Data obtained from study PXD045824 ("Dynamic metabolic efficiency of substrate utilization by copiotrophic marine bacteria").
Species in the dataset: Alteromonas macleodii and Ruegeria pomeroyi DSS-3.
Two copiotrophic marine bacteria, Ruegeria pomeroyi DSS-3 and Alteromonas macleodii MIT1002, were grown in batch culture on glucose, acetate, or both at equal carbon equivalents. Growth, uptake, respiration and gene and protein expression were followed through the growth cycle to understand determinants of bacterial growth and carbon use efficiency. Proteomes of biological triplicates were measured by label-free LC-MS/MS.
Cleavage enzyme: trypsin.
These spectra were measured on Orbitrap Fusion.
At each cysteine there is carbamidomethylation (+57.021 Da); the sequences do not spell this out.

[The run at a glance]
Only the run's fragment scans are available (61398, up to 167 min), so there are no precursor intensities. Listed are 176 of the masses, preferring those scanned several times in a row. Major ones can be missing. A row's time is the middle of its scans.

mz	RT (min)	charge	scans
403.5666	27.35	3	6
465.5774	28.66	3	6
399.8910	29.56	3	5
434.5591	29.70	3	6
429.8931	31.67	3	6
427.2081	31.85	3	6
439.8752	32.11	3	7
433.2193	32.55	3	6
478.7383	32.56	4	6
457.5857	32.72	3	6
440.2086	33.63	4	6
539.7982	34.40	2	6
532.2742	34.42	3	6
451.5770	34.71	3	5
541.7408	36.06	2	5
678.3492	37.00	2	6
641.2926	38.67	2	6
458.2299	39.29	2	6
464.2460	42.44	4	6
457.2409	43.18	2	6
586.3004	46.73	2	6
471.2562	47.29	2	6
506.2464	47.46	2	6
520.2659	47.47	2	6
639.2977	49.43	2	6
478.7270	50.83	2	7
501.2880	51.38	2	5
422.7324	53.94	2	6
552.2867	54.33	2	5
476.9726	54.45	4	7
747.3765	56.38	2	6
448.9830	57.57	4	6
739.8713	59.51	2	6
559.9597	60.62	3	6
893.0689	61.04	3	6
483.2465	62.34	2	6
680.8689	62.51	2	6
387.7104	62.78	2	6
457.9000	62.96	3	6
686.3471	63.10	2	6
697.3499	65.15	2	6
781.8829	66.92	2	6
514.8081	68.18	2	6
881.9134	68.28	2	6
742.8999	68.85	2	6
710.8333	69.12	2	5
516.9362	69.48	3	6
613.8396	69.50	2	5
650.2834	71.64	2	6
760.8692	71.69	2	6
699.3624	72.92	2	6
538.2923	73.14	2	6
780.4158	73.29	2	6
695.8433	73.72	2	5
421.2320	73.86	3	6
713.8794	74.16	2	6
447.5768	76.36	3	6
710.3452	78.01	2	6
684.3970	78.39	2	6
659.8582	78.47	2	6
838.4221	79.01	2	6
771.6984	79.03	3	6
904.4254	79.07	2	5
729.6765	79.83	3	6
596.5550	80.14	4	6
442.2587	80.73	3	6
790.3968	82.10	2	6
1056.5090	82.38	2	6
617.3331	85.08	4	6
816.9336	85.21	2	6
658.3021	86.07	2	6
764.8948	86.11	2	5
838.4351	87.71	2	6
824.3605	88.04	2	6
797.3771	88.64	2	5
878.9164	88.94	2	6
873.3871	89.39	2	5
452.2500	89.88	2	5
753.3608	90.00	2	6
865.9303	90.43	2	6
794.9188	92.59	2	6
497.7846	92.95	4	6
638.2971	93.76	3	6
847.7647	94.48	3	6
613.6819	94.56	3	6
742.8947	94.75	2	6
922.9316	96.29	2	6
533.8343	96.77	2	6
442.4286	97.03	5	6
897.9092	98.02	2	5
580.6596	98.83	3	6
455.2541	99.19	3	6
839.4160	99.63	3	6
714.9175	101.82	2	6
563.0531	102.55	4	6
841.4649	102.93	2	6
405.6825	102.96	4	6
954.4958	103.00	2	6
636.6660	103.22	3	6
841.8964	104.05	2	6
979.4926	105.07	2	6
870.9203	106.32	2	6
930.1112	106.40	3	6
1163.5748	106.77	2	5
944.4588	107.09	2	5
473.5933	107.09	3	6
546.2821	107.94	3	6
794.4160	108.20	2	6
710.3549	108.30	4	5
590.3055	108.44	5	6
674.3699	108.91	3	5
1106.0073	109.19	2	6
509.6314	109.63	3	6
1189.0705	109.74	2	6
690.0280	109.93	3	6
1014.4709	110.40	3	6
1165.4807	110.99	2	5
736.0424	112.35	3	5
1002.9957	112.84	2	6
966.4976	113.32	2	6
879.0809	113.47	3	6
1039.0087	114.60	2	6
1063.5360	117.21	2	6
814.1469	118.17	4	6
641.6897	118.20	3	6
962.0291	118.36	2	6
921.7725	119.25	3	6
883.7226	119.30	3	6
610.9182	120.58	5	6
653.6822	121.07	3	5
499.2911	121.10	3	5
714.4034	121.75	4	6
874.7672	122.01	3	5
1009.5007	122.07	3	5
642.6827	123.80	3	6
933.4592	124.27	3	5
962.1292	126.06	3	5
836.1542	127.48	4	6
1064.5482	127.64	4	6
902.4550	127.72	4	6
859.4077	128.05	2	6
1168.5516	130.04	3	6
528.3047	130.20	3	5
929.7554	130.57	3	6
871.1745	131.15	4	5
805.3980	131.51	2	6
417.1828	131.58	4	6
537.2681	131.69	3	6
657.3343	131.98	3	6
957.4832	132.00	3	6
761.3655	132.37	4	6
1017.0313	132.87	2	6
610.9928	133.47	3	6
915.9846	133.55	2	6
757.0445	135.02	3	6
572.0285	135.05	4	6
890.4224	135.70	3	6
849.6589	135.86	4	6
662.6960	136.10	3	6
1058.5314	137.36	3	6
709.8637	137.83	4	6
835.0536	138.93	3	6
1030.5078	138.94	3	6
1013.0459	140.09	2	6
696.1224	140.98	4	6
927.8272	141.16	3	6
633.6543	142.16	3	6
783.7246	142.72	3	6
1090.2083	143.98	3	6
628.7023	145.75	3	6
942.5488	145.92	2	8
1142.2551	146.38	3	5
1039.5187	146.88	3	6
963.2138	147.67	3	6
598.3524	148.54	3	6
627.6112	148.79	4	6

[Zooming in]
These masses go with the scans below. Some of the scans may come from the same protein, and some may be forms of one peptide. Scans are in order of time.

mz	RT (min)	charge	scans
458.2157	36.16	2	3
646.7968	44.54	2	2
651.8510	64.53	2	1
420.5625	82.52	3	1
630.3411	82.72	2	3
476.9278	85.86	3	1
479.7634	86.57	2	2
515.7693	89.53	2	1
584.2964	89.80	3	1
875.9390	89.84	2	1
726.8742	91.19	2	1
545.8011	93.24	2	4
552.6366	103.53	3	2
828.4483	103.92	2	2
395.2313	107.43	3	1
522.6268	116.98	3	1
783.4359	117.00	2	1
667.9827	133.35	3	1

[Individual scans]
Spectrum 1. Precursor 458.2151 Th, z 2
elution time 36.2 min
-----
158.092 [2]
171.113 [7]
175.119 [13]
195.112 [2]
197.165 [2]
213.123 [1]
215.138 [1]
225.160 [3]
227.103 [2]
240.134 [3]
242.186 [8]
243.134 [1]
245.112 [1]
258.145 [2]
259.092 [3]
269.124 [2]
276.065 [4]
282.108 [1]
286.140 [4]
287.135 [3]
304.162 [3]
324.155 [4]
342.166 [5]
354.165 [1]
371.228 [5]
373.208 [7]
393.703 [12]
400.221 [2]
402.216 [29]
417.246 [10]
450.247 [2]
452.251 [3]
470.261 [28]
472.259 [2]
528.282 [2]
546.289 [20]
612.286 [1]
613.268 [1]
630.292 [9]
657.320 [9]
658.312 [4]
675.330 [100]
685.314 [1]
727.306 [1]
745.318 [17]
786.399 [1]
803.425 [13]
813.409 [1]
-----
What it could be:
1. GIDCPPEK [99%]
From: Ribonuclease D (rnd, Q5LRG1)
Peak assignments: 171.113: b2+; 258.145: a3+; 286.140: b3+; 324.155: PPE internal; 373.208: y3+; 452.251: y4-H2O+; 470.261: y4+; 612.286: y5-H2O+; 613.268: y5-NH3+; 630.292: y5+; 727.306: y6-H2O+; 745.318: y6+
Likely also present: LKEEIER (2+, m/z 458.76): 175.119: y1+; 242.186: b2+; 304.162: y2+; 371.228: b3+; 417.246: y3+; 546.289: y4+; 675.330: y5+; 803.425: y6+

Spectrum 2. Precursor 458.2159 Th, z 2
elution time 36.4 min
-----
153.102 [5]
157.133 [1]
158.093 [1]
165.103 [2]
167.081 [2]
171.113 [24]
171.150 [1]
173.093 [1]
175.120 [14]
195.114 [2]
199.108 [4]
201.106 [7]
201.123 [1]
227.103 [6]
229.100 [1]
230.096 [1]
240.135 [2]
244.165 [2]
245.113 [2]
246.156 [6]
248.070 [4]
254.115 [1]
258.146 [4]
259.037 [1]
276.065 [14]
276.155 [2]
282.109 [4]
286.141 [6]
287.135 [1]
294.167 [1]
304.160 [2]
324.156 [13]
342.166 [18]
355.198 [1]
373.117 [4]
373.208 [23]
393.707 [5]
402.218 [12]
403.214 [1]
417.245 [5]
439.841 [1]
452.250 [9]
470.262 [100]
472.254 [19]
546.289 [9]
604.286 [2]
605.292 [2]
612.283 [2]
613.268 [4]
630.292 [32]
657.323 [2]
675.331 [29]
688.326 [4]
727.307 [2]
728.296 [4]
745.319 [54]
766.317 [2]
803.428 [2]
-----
The same precursor as scan 1 and at about the same time. Shared peaks include scan 1's b2+, b3+, y3+, y4+, y5+ and y6+.
What it could be:
1. GIDCPPEK [99%]
From: Ribonuclease D (rnd, Q5LRG1)
Peak assignments: 153.102: b2-H2O+; 171.113: b2+; 195.114: PP internal; 199.108: PE-CO internal; 227.103: PE internal; 248.070: DC-CO internal; 258.146: a3+; 276.065: DC internal; 276.155: y2+; 286.141: b3+; 324.156: PPE internal; 355.198: y3-H2O+; 373.117: DCP internal; 373.208: y3+; 452.250: y4-H2O+; 470.262: y4+; 612.283: y5-H2O+; 613.268: y5-NH3+; 630.292: y5+; 727.307: y6-H2O+; 728.296: y6-NH3+; 745.319: y6+
Likely also present: LKEEIER (2+, m/z 458.76): 175.120: y1+; 304.160: y2+; 417.245: y3+; 546.289: y4+; 675.331: y5+; 803.428: y6+

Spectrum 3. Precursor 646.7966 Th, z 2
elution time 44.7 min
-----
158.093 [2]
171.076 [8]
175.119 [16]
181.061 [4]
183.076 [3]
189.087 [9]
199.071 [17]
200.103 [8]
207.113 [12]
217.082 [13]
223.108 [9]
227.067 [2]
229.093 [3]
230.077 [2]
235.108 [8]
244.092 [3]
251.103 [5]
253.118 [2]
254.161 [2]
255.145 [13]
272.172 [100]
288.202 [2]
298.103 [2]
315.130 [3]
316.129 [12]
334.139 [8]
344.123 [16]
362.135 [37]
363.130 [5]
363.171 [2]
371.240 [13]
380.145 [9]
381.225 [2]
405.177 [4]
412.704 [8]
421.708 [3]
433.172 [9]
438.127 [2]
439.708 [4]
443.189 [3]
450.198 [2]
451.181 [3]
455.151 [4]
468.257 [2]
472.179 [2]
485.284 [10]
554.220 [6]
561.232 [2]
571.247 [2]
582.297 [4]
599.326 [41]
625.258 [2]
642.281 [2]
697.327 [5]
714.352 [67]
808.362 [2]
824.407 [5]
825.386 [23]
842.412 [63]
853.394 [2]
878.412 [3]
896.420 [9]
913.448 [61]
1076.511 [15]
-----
What it could be:
1. ESYAQDNNVPR [99%]
From: Ribonuclease D (rnd, Q5LRG1)
Peak assignments: 158.093: y1-NH3+; 175.119: y1+; 189.087: a2+; 199.071: b2-H2O+; 200.103: AQ internal; 207.113: YA-CO internal; 217.082: b2+; 223.108: SY-CO internal; 229.093: NN internal; 230.077: DN internal; 235.108: YA internal; 244.092: QD internal; 251.103: SY internal; 254.161: y2-H2O+; 255.145: y2-NH3+; 272.172: y2+; 315.130: AQD internal; 362.135: b3-H2O+; 371.240: y3+; 380.145: b3+; 412.704: y7-H2O++; 421.708: y7++; 433.172: b4-H2O+; 443.189: DNNV internal; 450.198: SYAQ internal; 451.181: b4+; 468.257: y4-NH3+; 472.179: QDNN internal; 485.284: y4+; 561.232: b5-H2O+; 582.297: y5-NH3+; 599.326: y5+; 697.327: y6-NH3+; 714.352: y6+; 824.407: y7-H2O+; 825.386: y7-NH3+; 842.412: y7+; 896.420: y8-NH3+; 913.448: y8+; 1076.511: y9+

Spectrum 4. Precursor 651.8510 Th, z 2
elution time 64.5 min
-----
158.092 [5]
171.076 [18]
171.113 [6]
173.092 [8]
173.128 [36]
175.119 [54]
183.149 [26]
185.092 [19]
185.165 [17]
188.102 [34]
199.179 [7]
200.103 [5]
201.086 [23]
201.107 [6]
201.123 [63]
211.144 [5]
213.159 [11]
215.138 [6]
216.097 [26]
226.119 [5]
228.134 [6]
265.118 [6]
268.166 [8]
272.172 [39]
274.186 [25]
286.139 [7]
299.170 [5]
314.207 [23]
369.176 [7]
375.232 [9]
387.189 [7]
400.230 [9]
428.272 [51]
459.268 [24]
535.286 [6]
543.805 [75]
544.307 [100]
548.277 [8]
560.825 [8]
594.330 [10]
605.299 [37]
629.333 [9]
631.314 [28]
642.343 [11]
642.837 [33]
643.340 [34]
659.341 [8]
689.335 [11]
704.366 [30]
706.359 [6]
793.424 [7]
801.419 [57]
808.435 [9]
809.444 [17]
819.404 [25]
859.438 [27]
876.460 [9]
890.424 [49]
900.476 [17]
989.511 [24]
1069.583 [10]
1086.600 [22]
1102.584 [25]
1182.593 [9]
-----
What it could be:
1. TVLVADVGGTNTR [98%]
From: Glucokinase, putative (SPO0864, Q5LV38)
Peak assignments: 158.092: y1-NH3+; 173.128: a2+; 175.119: y1+; 201.123: b2+; 216.097: GGT internal; 286.139: VAD internal; 314.207: b3+; 548.277: y5+; 605.299: y6+; 643.340: prec-NH3++; 704.366: y7+; 890.424: y9+; 1102.584: y11+

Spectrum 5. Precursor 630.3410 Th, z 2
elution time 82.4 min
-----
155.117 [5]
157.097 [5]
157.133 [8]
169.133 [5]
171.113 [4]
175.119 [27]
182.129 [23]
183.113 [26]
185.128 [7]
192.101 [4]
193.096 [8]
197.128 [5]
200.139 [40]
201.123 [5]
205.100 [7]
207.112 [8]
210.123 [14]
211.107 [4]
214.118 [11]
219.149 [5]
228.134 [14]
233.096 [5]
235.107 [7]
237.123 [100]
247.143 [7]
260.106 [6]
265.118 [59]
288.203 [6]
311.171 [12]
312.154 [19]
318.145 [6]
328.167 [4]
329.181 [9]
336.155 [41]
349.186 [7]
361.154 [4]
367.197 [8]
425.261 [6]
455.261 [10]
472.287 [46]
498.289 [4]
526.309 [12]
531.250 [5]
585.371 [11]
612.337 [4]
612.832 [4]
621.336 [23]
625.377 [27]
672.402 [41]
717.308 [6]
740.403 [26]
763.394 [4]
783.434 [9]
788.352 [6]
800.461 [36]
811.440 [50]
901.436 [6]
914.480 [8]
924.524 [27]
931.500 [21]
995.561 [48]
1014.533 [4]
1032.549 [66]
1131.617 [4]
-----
What it could be:
1. TYALADVTHLR [99%]
From: Ribonuclease D (rnd, Q5LRG1)
Peak assignments: 157.133: AL-CO internal; 175.119: y1+; 183.113: VT-H2O internal; 185.128: AL internal; 201.123: VT internal; 207.112: YA-CO internal; 235.107: YA internal; 237.123: a2+; 265.118: b2+; 288.203: y2+; 318.145: b3-H2O+; 336.155: b3+; 425.261: y3+; 498.289: y9++; 526.309: y4+; 621.336: prec-H2O++; 625.377: y5+; 740.403: y6+; 811.440: y7+; 924.524: y8+; 995.561: y9+
Likely also present: QVTMQSLPSIR (2+, m/z 630.34): 228.134: b2+; 329.181: b3+; 472.287: y4+; 585.371: y5+; 672.402: y6+; 800.461: y7+; 931.500: y8+; 1032.549: y9+; 1131.617: y10+

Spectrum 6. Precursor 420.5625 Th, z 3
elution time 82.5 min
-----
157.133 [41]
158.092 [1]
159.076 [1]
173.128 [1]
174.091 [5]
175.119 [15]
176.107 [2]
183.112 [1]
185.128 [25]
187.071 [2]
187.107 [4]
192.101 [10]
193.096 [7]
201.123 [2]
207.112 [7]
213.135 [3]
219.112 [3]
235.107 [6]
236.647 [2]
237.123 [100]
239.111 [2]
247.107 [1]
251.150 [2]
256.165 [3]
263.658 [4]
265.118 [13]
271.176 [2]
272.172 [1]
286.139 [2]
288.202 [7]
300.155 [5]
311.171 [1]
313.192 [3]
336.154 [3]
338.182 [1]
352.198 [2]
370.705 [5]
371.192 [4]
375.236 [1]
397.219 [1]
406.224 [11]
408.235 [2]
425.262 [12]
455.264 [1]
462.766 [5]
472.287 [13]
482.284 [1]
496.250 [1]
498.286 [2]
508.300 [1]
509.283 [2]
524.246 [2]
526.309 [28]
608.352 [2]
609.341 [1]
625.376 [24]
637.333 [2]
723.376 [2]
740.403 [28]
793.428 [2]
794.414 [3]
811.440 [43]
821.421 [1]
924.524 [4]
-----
The same neutral mass as scan 5, in a different charge state and at about the same time. The peaks in common include scan 5's y2+, y3+, y4+, y5+, y6+, y7+, y8+ and y9++.
What it could be:
1. TYALADVTHLR [99%]
From: Ribonuclease D (rnd, Q5LRG1)
Peak assignments: 157.133: AL-CO internal; 158.092: y1-NH3+; 159.076: AD-CO internal; 173.128: VT-CO internal; 175.119: y1+; 183.112: VT-H2O internal; 185.128: AL internal; 187.071: AD internal; 201.123: VT internal; 207.112: YA-CO internal; 213.135: y3++; 235.107: YA internal; 237.123: a2+; 247.107: b2-H2O+; 251.150: HL internal; 256.165: ALA internal; 263.658: y4++; 265.118: b2+; 271.176: y2-NH3+; 286.139: ADV internal; 288.202: y2+; 300.155: LAD internal; 313.192: y5++; 336.154: b3+; 338.182: VTH internal; 352.198: THL internal; 370.705: y6++; 371.192: ALAD internal; 397.219: y7-H2O++; 406.224: y7++; 408.235: y3-NH3+; 425.262: y3+; 462.766: y8++; 498.286: y9++; 508.300: y4-H2O+; 509.283: y4-NH3+; 526.309: y4+; 608.352: y5-NH3+; 625.376: y5+; 723.376: y6-NH3+; 740.403: y6+; 793.428: y7-H2O+; 794.414: y7-NH3+; 811.440: y7+; 924.524: y8+

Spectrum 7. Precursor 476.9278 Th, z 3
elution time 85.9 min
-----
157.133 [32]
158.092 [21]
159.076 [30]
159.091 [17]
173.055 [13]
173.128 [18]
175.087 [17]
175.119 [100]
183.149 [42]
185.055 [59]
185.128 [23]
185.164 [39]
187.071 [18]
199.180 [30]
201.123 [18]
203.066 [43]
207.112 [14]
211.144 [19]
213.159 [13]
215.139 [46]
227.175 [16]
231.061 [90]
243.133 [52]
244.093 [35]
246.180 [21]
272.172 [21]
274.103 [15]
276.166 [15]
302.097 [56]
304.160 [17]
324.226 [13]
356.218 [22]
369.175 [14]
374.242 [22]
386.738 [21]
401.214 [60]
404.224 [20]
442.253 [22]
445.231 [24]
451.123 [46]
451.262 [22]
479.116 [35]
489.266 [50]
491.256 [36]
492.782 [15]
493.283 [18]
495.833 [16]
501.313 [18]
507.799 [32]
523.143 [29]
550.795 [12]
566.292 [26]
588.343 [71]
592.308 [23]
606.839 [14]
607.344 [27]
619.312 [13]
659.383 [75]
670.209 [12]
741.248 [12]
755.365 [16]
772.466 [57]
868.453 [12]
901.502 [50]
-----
What it could be:
1. DDALIELASTKPR [99%]
From: Ribonuclease D (rnd, Q5LRG1)
Peak assignments: 158.092: y1-NH3+; 175.119: y1+; 203.066: a2+; 231.061: b2+; 272.172: y2+; 274.103: a3+; 302.097: b3+; 356.218: LIE internal; 386.738: y7++; 442.253: y8-H2O++; 451.262: y8++; 501.313: y4+; 507.799: y9++; 588.343: y5+; 619.312: b12-NH3++; 659.383: y6+; 772.466: y7+; 901.502: y8+
Likely also present: DAYPILYTSATGR (3+, m/z 476.58): 187.071: b2+; 404.224: y4+; 491.256: y5+; 592.308: y6+; 755.365: y7+; 868.453: y8+

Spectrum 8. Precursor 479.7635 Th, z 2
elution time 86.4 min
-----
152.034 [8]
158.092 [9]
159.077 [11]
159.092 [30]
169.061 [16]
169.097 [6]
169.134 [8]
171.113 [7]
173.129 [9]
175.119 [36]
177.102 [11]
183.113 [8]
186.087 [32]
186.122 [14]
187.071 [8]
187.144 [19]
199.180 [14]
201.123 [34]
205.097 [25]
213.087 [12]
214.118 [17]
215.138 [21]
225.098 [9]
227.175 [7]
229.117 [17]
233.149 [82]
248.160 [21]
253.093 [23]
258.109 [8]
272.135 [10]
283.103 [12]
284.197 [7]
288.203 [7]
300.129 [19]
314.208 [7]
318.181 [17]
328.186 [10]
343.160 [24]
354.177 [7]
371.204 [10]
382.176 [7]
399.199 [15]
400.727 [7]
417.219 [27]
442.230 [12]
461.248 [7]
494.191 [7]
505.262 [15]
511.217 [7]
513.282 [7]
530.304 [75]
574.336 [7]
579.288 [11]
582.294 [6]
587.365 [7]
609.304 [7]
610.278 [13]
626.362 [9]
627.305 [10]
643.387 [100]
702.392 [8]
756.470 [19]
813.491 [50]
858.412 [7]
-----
What it could be:
1. GQNVEVVTL [99%]
From: Ribonuclease D (rnd, Q5LRG1)
Peak assignments: 158.092: a2+; 169.061: b2-NH3+; 186.087: b2+; 215.138: y2-H2O+; 233.149: y2+; 272.135: a3+; 283.103: b3-NH3+; 300.129: b3+; 314.208: y3-H2O+; 328.186: VEV internal; 343.160: NVE internal; 371.204: a4+; 399.199: b4+; 442.230: NVEV internal; 511.217: b5-NH3+; 610.278: b6-NH3+; 627.305: b6+

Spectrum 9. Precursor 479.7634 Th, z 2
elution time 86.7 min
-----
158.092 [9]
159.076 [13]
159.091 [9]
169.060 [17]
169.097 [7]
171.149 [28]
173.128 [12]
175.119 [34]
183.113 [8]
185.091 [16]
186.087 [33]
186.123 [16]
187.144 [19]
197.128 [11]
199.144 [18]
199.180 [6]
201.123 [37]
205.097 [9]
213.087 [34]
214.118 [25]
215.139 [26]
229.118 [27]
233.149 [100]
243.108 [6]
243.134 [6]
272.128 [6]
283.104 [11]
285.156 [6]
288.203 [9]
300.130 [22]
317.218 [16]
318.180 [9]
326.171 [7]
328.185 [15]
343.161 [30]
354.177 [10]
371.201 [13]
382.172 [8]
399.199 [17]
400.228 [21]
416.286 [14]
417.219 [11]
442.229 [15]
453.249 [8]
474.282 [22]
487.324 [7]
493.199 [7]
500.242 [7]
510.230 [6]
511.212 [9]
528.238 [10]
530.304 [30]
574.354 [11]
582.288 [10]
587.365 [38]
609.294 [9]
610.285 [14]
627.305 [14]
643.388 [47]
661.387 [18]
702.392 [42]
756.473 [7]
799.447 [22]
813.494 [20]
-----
Same precursor as scan 8 and at about the same time. Shared peaks include scan 8's b2+, b3+, b4+, b6+ and y2+.
What it could be:
1. GQNVEVVTL [99%]
From: Ribonuclease D (rnd, Q5LRG1)
Peak assignments: 158.092: a2+; 169.060: b2-NH3+; 186.087: b2+; 215.139: y2-H2O+; 233.149: y2+; 283.104: b3-NH3+; 300.130: b3+; 328.185: VEV internal; 343.161: NVE internal; 371.201: a4+; 382.172: b4-NH3+; 399.199: b4+; 442.229: NVEV internal; 500.242: a5+; 510.230: b5-H2O+; 511.212: b5-NH3+; 528.238: b5+; 609.294: b6-H2O+; 610.285: b6-NH3+; 627.305: b6+

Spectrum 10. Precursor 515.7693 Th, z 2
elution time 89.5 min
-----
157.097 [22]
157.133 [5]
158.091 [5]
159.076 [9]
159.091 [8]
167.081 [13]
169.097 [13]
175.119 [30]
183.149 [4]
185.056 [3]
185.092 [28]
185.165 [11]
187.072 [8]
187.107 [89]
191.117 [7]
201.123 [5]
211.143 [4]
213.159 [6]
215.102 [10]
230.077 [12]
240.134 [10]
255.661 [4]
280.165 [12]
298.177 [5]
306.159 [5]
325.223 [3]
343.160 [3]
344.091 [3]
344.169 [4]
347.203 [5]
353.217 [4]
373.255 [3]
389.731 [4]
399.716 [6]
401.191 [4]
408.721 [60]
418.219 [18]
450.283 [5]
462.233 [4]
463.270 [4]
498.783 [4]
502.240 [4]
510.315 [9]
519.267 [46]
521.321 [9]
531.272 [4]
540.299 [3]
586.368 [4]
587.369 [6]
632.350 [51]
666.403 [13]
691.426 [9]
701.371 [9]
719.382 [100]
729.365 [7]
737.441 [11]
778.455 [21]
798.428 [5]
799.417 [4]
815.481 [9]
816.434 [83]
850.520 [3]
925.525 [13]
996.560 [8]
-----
What it could be:
1. DVPSLTGWR [99%]
From: Ribonuclease D (rnd, Q5LRG1)
Peak assignments: 157.097: PS-CO internal; 158.091: y1-NH3+; 159.076: TG internal; 159.091: imm W; 167.081: PS-H2O internal; 175.119: y1+; 185.092: PS internal; 187.107: a2+; 201.123: SL internal; 215.102: b2+; 280.165: PSL-H2O internal; 298.177: PSL internal; 344.169: y2-NH3+; 399.716: y7-H2O++; 401.191: y3-NH3+; 408.721: y7++; 418.219: y3+; 502.240: y4-NH3+; 519.267: y4+; 632.350: y5+; 701.371: y6-H2O+; 719.382: y6+; 798.428: y7-H2O+; 816.434: y7+
Likely also present: LPAAIGGDLAGVHVVR (3+, m/z 515.64): 211.143: b2+; 353.217: b4+; 373.255: y3+; 510.315: y4+; 666.403: y6+; 737.441: y7+; 850.520: y8+

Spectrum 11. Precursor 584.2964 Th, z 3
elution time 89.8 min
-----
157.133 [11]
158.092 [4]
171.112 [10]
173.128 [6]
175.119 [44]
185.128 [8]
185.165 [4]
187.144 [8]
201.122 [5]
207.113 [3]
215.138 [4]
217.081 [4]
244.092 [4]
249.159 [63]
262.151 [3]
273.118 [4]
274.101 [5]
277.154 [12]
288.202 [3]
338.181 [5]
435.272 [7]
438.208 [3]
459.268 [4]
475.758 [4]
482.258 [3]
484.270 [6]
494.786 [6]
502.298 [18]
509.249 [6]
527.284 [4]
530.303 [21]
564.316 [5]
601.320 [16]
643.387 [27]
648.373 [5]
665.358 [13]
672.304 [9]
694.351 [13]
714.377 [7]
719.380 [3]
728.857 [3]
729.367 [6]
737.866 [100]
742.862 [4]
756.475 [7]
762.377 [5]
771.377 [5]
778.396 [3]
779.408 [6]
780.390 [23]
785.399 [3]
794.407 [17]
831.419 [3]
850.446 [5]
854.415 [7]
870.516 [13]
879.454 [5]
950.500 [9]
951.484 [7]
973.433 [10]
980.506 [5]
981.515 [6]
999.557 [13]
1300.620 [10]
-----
What it could be:
1. AAASHAYVTVDTEFLR [99%]
From: Ribonuclease D (rnd, Q5LRG1)
Peak assignments: 158.092: y1-NH3+; 175.119: y1+; 288.202: y2+; 435.272: y3+; 438.208: b5+; 509.249: b6+; 564.316: y4+; 665.358: y5+; 672.304: b7+; 762.377: y6-H2O+; 771.377: b8+; 780.390: y6+; 831.419: y15-H2O++; 854.415: b9-H2O+; 879.454: y7+; 980.506: y8+; 981.515: y8+ isotope

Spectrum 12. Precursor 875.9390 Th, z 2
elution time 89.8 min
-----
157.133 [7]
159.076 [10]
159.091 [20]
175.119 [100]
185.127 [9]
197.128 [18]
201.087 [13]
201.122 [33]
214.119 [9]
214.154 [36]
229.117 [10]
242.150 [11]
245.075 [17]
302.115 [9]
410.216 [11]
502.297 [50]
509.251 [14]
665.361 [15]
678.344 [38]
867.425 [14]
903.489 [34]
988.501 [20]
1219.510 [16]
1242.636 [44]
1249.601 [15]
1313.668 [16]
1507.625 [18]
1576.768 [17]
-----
The same neutral mass as scan 11, at another charge and at about the same time. Recurring here: scan 11's b6+, y1+ and y5+.
What it could be:
1. AAASHAYVTVDTEFLR [90%]
From: Ribonuclease D (rnd, Q5LRG1)
Peak assignments: 175.119: y1+; 214.119: b3+; 509.251: b6+; 665.361: y5+; 867.425: prec-NH3++; 1242.636: y10+; 1313.668: y11+; 1576.768: b15+

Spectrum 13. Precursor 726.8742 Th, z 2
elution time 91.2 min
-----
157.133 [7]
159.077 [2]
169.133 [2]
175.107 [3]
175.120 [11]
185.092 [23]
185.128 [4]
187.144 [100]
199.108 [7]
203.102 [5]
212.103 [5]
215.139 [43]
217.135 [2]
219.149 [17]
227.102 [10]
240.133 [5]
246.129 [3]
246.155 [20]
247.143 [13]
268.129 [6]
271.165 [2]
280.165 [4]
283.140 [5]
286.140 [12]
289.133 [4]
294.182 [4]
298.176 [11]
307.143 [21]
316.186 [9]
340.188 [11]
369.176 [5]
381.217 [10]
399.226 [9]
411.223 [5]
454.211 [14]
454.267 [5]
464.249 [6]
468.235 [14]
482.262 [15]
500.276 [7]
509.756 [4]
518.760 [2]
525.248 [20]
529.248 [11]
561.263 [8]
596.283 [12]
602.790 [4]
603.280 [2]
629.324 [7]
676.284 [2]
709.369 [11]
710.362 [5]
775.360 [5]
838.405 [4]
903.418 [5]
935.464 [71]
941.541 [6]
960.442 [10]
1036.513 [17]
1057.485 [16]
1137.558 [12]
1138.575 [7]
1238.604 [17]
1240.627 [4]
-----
What it could be:
1. TLTTTPELAAFCK [99%]
From: Ribonuclease D (rnd, Q5LRG1)
Peak assignments: 157.133: LA-CO internal; 175.107: TT-CO internal; 185.092: TT-H2O internal; 185.128: LA internal; 187.144: a2+; 199.108: TP internal; 203.102: TT internal; 215.139: b2+; 227.102: PE internal; 289.133: y2-H2O+; 298.176: b3-H2O+; 307.143: y2+; 316.186: b3+; 340.188: PEL internal; 399.226: b4-H2O+; 411.223: PELA internal; 454.211: y3+; 468.235: y8++; 482.262: PELAA internal; 509.756: y9-H2O++; 518.760: y9++; 525.248: y4+; 596.283: y5+; 629.324: PELAAF internal; 709.369: y6+; 838.405: y7+; 935.464: y8+; 1036.513: y9+; 1137.558: y10+; 1238.604: y11+

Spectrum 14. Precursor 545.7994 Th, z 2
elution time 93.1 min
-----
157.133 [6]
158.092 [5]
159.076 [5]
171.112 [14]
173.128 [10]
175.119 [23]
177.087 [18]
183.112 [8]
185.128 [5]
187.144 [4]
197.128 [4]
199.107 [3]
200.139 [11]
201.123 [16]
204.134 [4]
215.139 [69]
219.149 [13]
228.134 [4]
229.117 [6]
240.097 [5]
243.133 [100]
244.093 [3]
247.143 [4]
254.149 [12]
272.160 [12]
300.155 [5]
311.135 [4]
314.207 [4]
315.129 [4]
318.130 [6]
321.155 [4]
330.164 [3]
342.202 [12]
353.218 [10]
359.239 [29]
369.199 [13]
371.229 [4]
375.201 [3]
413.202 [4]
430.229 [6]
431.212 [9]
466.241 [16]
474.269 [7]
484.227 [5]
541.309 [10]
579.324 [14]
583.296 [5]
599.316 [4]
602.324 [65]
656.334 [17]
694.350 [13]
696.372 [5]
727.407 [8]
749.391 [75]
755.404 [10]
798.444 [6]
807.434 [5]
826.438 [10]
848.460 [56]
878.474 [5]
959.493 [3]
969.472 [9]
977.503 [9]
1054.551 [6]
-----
What it could be:
1. LEVFGADALR [99%]
From: Ribonuclease D (rnd, Q5LRG1)
Peak assignments: 157.133: AL-CO internal; 158.092: y1-NH3+; 175.119: y1+; 185.128: AL internal; 201.123: EV-CO internal; 215.139: a2+; 219.149: VF-CO internal; 229.117: EV internal; 243.133: b2+; 244.093: GAD internal; 247.143: VF internal; 300.155: DAL internal; 314.207: a3+; 315.129: GADA internal; 342.202: b3+; 359.239: y3+; 375.201: y7++; 474.269: y4+; 599.316: b6-H2O+; 602.324: y6+; 749.391: y7+; 848.460: y8+; 959.493: y9-H2O+; 977.503: y9+

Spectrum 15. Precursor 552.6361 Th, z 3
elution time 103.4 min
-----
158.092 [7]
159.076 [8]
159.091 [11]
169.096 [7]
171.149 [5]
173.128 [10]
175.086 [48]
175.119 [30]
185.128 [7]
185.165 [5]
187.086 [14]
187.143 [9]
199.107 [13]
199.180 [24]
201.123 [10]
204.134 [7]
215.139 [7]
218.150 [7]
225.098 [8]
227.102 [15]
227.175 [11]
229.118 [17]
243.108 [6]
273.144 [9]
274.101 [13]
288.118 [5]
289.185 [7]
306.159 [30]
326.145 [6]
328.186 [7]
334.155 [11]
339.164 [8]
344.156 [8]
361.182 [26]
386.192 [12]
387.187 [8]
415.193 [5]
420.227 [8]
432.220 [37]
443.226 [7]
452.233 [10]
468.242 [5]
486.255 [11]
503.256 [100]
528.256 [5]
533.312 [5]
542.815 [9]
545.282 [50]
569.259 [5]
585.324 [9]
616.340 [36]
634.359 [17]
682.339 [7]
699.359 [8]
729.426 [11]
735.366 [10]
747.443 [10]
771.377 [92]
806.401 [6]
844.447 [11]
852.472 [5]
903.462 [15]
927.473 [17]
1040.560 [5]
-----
What it could be:
1. LIANSAELDLIAAGER [99%]
From: Ribonuclease D (rnd, Q5LRG1)
Peak assignments: 158.092: y1-NH3+; 175.119: y1+; 199.180: a2+; 227.175: b2+; 288.118: SAE internal; 344.156: y3-NH3+; 361.182: y3+; 415.193: y4-NH3+; 432.220: y4+; 503.256: y5+; 616.340: y6+; 682.339: b7-NH3+; 699.359: b7+; 729.426: y7+; 844.447: y8+; 927.473: b9+; 1040.560: b10+
Likely also present: QNLLTLMAAK (2+, m/z 551.82): 218.150: y2+; 243.108: b2+; 289.185: y3+; 420.227: y4+; 533.312: y5+; 634.359: y6+; 747.443: y7+

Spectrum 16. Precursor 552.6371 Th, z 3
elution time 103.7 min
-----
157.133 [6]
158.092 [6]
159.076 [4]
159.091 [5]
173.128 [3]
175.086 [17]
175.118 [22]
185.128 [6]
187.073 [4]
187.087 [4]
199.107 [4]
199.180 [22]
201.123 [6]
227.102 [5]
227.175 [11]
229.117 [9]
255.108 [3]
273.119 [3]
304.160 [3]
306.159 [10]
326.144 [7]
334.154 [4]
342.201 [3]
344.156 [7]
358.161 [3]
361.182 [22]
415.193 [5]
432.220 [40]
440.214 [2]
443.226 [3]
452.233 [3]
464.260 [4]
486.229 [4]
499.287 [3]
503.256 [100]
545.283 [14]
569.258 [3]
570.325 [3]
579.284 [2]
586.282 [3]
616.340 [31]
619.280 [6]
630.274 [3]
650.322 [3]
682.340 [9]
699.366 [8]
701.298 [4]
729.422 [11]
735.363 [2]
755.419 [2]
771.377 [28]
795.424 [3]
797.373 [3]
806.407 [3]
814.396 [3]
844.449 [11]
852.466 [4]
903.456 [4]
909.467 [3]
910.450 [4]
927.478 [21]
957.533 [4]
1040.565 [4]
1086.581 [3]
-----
Same precursor as scan 15 and at about the same time. Recurring here: that scan's b10+, y1+, y3+, y4+, y5+, y6+, y7+ and y8+.
What it could be:
1. LIANSAELDLIAAGER [99%]
From: Ribonuclease D (rnd, Q5LRG1)
Peak assignments: 157.133: IA-CO internal; 158.092: y1-NH3+; 159.076: SA internal; 175.118: y1+; 185.128: IA internal; 187.073: GE internal; 199.180: a2+; 201.123: LD-CO internal; 227.175: b2+; 229.117: LD internal; 255.108: ANS-H2O internal; 273.119: ANS internal; 304.160: y2+; 342.201: LDL internal; 344.156: y3-NH3+; 358.161: ELD internal; 361.182: y3+; 415.193: y4-NH3+; 432.220: y4+; 486.229: y5-NH3+; 499.287: b5+; 503.256: y5+; 570.325: b6+; 616.340: y6+; 682.340: b7-NH3+; 699.366: b7+; 729.422: y7+; 795.424: b8-NH3+; 844.449: y8+; 909.467: b9-H2O+; 910.450: b9-NH3+; 927.478: b9+; 957.533: y9+; 1040.565: b10+; 1086.581: y10+

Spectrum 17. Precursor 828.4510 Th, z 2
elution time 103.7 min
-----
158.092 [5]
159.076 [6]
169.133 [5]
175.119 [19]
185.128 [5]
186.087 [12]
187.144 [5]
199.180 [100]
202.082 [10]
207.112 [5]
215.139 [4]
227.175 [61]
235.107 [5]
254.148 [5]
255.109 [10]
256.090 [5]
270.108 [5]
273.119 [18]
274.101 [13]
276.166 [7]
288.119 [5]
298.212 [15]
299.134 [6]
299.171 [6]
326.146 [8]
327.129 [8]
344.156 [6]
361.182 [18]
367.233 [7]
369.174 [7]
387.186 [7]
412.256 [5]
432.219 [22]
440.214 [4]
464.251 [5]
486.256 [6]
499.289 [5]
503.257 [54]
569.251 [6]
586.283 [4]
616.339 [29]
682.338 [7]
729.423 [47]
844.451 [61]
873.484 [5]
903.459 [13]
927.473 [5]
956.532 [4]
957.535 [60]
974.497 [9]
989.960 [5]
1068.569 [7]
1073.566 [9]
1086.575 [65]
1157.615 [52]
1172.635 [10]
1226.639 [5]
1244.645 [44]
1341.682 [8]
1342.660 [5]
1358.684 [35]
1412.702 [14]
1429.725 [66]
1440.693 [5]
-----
The same neutral mass as scan 15, in a different charge state and at about the same time. Shared peaks include scan 15's b9+, y1+, y3+, y4+, y5+, y6+, y7+ and y8+.
What it could be:
1. LIANSAELDLIAAGER [99%]
From: Ribonuclease D (rnd, Q5LRG1)
Peak assignments: 158.092: y1-NH3+; 175.119: y1+; 185.128: IA internal; 186.087: AN internal; 199.180: a2+; 202.082: NS internal; 227.175: b2+; 255.109: ANS-H2O internal; 270.108: SAE-H2O internal; 273.119: ANS internal; 288.119: SAE internal; 298.212: b3+; 299.171: IAN internal; 344.156: y3-NH3+; 361.182: y3+; 412.256: b4+; 432.219: y4+; 499.289: b5+; 503.257: y5+; 616.339: y6+; 682.338: b7-NH3+; 729.423: y7+; 844.451: y8+; 927.473: b9+; 957.535: y9+; 1068.569: y10-H2O+; 1086.575: y10+; 1157.615: y11+; 1226.639: y12-H2O+; 1244.645: y12+; 1358.684: y13+; 1412.702: y14-NH3+; 1429.725: y14+
Likely also present: SADLVVVAPATADLMGK (2+, m/z 829.44): 159.076: b2+; 274.101: b3+; 387.186: b4+; 486.256: b5+; 903.459: y9+; 974.497: y10+; 1073.566: y11+; 1172.635: y12+

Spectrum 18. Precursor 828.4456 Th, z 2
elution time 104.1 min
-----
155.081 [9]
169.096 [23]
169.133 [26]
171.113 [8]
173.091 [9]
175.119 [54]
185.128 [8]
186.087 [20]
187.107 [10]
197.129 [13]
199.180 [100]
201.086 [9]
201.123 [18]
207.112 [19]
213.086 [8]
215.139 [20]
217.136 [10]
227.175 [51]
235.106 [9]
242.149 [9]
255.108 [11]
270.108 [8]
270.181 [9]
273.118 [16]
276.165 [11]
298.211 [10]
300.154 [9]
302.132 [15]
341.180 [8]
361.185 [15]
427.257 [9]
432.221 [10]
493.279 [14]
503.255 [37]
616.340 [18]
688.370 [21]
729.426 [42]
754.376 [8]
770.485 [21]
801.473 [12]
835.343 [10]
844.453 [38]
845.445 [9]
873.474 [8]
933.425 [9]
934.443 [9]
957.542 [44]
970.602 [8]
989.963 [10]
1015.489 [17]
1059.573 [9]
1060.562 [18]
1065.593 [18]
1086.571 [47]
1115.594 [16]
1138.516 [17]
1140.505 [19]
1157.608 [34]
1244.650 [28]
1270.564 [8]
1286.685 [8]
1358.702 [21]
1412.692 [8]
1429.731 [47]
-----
Same neutral mass as scan 15, in a different charge state. Shared peaks include scan 15's b2+, y1+, y3+, y4+, y5+, y6+, y7+ and y8+.
What it could be:
1. LIANSAELDLIAAGER [90%]
From: Ribonuclease D (rnd, Q5LRG1)
Peak assignments: 173.091: AE-CO internal; 175.119: y1+; 185.128: IA internal; 186.087: AN internal; 199.180: a2+; 201.086: AE internal; 227.175: b2+; 255.108: ANS-H2O internal; 273.118: ANS internal; 298.211: b3+; 361.185: y3+; 432.221: y4+; 503.255: y5+; 616.340: y6+; 729.426: y7+; 844.453: y8+; 957.542: y9+; 1086.571: y10+; 1157.608: y11+; 1244.650: y12+; 1358.702: y13+; 1412.692: y14-NH3+; 1429.731: y14+

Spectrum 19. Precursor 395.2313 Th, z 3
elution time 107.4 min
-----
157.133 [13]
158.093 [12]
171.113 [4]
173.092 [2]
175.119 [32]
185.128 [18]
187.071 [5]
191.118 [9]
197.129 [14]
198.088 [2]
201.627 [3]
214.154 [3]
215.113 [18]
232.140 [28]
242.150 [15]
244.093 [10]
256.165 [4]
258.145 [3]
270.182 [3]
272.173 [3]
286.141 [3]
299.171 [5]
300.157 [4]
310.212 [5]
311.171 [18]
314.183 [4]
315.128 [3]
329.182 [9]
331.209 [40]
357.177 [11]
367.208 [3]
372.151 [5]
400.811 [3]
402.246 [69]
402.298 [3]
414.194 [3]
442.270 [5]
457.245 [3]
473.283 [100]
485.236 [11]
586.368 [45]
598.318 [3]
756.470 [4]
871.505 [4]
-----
What it could be:
1. GAIADGILAAVGR [99%]
From: Ribonuclease D (rnd, Q5LRG1)
Peak assignments: 157.133: AI-CO internal; 158.093: y1-NH3+; 171.113: GI internal; 175.119: y1+; 185.128: AI internal; 187.071: AD internal; 201.627: y4++; 214.154: a3+; 215.113: y2-NH3+; 232.140: y2+; 242.150: b3+; 244.093: ADG internal; 256.165: AIA internal; 286.141: DGI internal; 299.171: AAVG internal; 300.157: IAD internal; 314.183: y3-NH3+; 331.209: y3+; 357.177: IADG internal; 402.246: y4+; 473.283: y5+; 485.236: b6+; 586.368: y6+; 598.318: b7+; 756.470: y8+; 871.505: y9+

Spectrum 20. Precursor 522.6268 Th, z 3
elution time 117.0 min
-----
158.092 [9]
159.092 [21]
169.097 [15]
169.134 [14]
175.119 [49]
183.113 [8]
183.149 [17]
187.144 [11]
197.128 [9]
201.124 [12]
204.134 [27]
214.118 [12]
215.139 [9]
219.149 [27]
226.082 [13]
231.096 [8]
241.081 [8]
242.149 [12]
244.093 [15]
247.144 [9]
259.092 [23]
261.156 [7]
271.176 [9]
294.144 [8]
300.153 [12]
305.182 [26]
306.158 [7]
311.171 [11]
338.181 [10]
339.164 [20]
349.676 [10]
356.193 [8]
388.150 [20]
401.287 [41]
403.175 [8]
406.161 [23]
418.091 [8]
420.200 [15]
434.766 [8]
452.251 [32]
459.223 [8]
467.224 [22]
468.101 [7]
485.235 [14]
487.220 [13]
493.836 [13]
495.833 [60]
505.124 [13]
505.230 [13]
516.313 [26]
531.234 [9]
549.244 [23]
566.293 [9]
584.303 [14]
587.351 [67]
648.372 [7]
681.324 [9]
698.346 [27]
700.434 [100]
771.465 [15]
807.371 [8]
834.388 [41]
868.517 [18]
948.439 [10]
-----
What it could be:
1. ENLQVNPALADLLR [99%]
From: Ribonuclease D (rnd, Q5LRG1)
Peak assignments: 158.092: y1-NH3+; 169.097: PA internal; 175.119: y1+; 214.118: VN internal; 226.082: b2-H2O+; 242.149: LQ internal; 244.093: b2+; 271.176: y2-NH3+; 300.153: LAD internal; 311.171: VNP internal; 339.164: b3-H2O+; 356.193: NLQ internal; 401.287: y3+; 434.766: y8++; 467.224: b4-H2O+; 485.235: b4+; 516.313: y4+; 566.293: b5-H2O+; 584.303: b5+; 587.351: y5+; 681.324: b6-NH3+; 698.346: b6+; 700.434: y6+; 771.465: y7+; 868.517: y8+

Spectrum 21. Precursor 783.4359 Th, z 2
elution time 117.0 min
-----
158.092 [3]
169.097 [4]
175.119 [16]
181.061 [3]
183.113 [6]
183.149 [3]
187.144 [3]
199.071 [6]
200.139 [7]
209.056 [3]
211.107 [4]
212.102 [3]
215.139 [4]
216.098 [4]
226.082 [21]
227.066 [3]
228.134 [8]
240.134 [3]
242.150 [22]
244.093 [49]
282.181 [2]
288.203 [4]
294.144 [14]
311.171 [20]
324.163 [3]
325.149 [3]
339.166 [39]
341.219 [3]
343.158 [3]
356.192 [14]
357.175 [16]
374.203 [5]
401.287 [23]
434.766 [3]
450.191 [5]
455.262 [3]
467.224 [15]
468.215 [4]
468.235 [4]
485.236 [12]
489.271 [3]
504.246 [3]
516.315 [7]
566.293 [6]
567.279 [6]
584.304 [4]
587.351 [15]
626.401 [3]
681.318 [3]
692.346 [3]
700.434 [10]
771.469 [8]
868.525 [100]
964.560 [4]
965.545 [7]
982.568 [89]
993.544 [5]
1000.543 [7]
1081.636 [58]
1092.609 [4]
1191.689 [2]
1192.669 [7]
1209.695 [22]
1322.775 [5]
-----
The same neutral mass as scan 20, in a different charge state and at about the same time. Recurring here: scan 20's y1+, y3+, y4+, y5+, y6+, y7+, y8+ and y8++.
What it could be:
1. ENLQVNPALADLLR [99%]
From: Ribonuclease D (rnd, Q5LRG1)
Peak assignments: 158.092: y1-NH3+; 169.097: PA internal; 175.119: y1+; 200.139: NL-CO internal; 212.102: NP internal; 216.098: a2+; 226.082: b2-H2O+; 227.066: b2-NH3+; 228.134: NL internal; 242.150: LQ internal; 244.093: b2+; 282.181: PAL internal; 288.203: y2+; 311.171: VNP internal; 339.166: b3-H2O+; 341.219: LQV internal; 356.192: NLQ internal; 357.175: b3+; 401.287: y3+; 434.766: y8++; 455.262: NLQV internal; 467.224: b4-H2O+; 485.236: b4+; 516.315: y4+; 566.293: b5-H2O+; 567.279: b5-NH3+; 584.304: b5+; 587.351: y5+; 681.318: b6-NH3+; 700.434: y6+; 771.469: y7+; 868.525: y8+; 964.560: y9-H2O+; 965.545: y9-NH3+; 982.568: y9+; 1081.636: y10+; 1191.689: y11-H2O+; 1192.669: y11-NH3+; 1209.695: y11+; 1322.775: y12+

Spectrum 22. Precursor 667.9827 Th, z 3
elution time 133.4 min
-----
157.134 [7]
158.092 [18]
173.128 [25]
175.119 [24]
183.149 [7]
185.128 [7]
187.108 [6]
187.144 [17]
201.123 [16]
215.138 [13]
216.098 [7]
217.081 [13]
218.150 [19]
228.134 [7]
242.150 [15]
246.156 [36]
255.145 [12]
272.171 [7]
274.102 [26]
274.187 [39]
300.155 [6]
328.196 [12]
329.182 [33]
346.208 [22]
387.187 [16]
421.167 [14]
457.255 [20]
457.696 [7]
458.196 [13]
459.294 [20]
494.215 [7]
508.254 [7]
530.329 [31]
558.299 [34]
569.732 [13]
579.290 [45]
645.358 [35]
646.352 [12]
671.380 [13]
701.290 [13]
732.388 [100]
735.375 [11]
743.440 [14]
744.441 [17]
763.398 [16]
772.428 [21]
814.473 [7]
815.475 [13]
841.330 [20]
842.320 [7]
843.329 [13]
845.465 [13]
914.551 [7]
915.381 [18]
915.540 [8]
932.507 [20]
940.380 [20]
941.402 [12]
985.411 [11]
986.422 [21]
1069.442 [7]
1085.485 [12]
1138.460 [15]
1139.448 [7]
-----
What it could be: unidentified

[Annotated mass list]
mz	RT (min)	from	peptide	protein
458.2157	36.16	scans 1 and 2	GIDCPPEK	rnd
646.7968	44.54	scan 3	ESYAQDNNVPR	rnd
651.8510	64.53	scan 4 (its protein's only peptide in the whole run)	TVLVADVGGTNTR	Glucokinase, putative (Q5LV38) (rests on one peptide)
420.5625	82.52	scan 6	TYALADVTHLR	rnd
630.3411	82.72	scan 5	TYALADVTHLR	rnd
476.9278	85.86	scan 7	DDALIELASTKPR	rnd
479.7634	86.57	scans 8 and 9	GQNVEVVTL	rnd
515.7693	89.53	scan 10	DVPSLTGWR	rnd
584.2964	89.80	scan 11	AAASHAYVTVDTEFLR	rnd
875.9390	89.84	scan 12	AAASHAYVTVDTEFLR	rnd
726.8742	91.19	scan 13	TLTTTPELAAFCK	rnd
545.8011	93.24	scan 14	LEVFGADALR	rnd
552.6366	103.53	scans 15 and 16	LIANSAELDLIAAGER	rnd
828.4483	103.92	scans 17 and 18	LIANSAELDLIAAGER	rnd
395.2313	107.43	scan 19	GAIADGILAAVGR	rnd
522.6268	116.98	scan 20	ENLQVNPALADLLR	rnd
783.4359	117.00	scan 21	ENLQVNPALADLLR	rnd
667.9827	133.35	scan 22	unassigned	-

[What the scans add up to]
- Scans 1, 2, 3, 5, 6, 7, 8, 9, 10, 11, 12, 13, 14, 15, 16, 17, 18, 19, 20 and 21: 12 peptides of Ribonuclease D (rnd, Q5LRG1). These scans cover residues 3-31, 153-163, 227-237, 243-255, 273-293, 302-315, 331-365 and 377-385 of its 385 residues.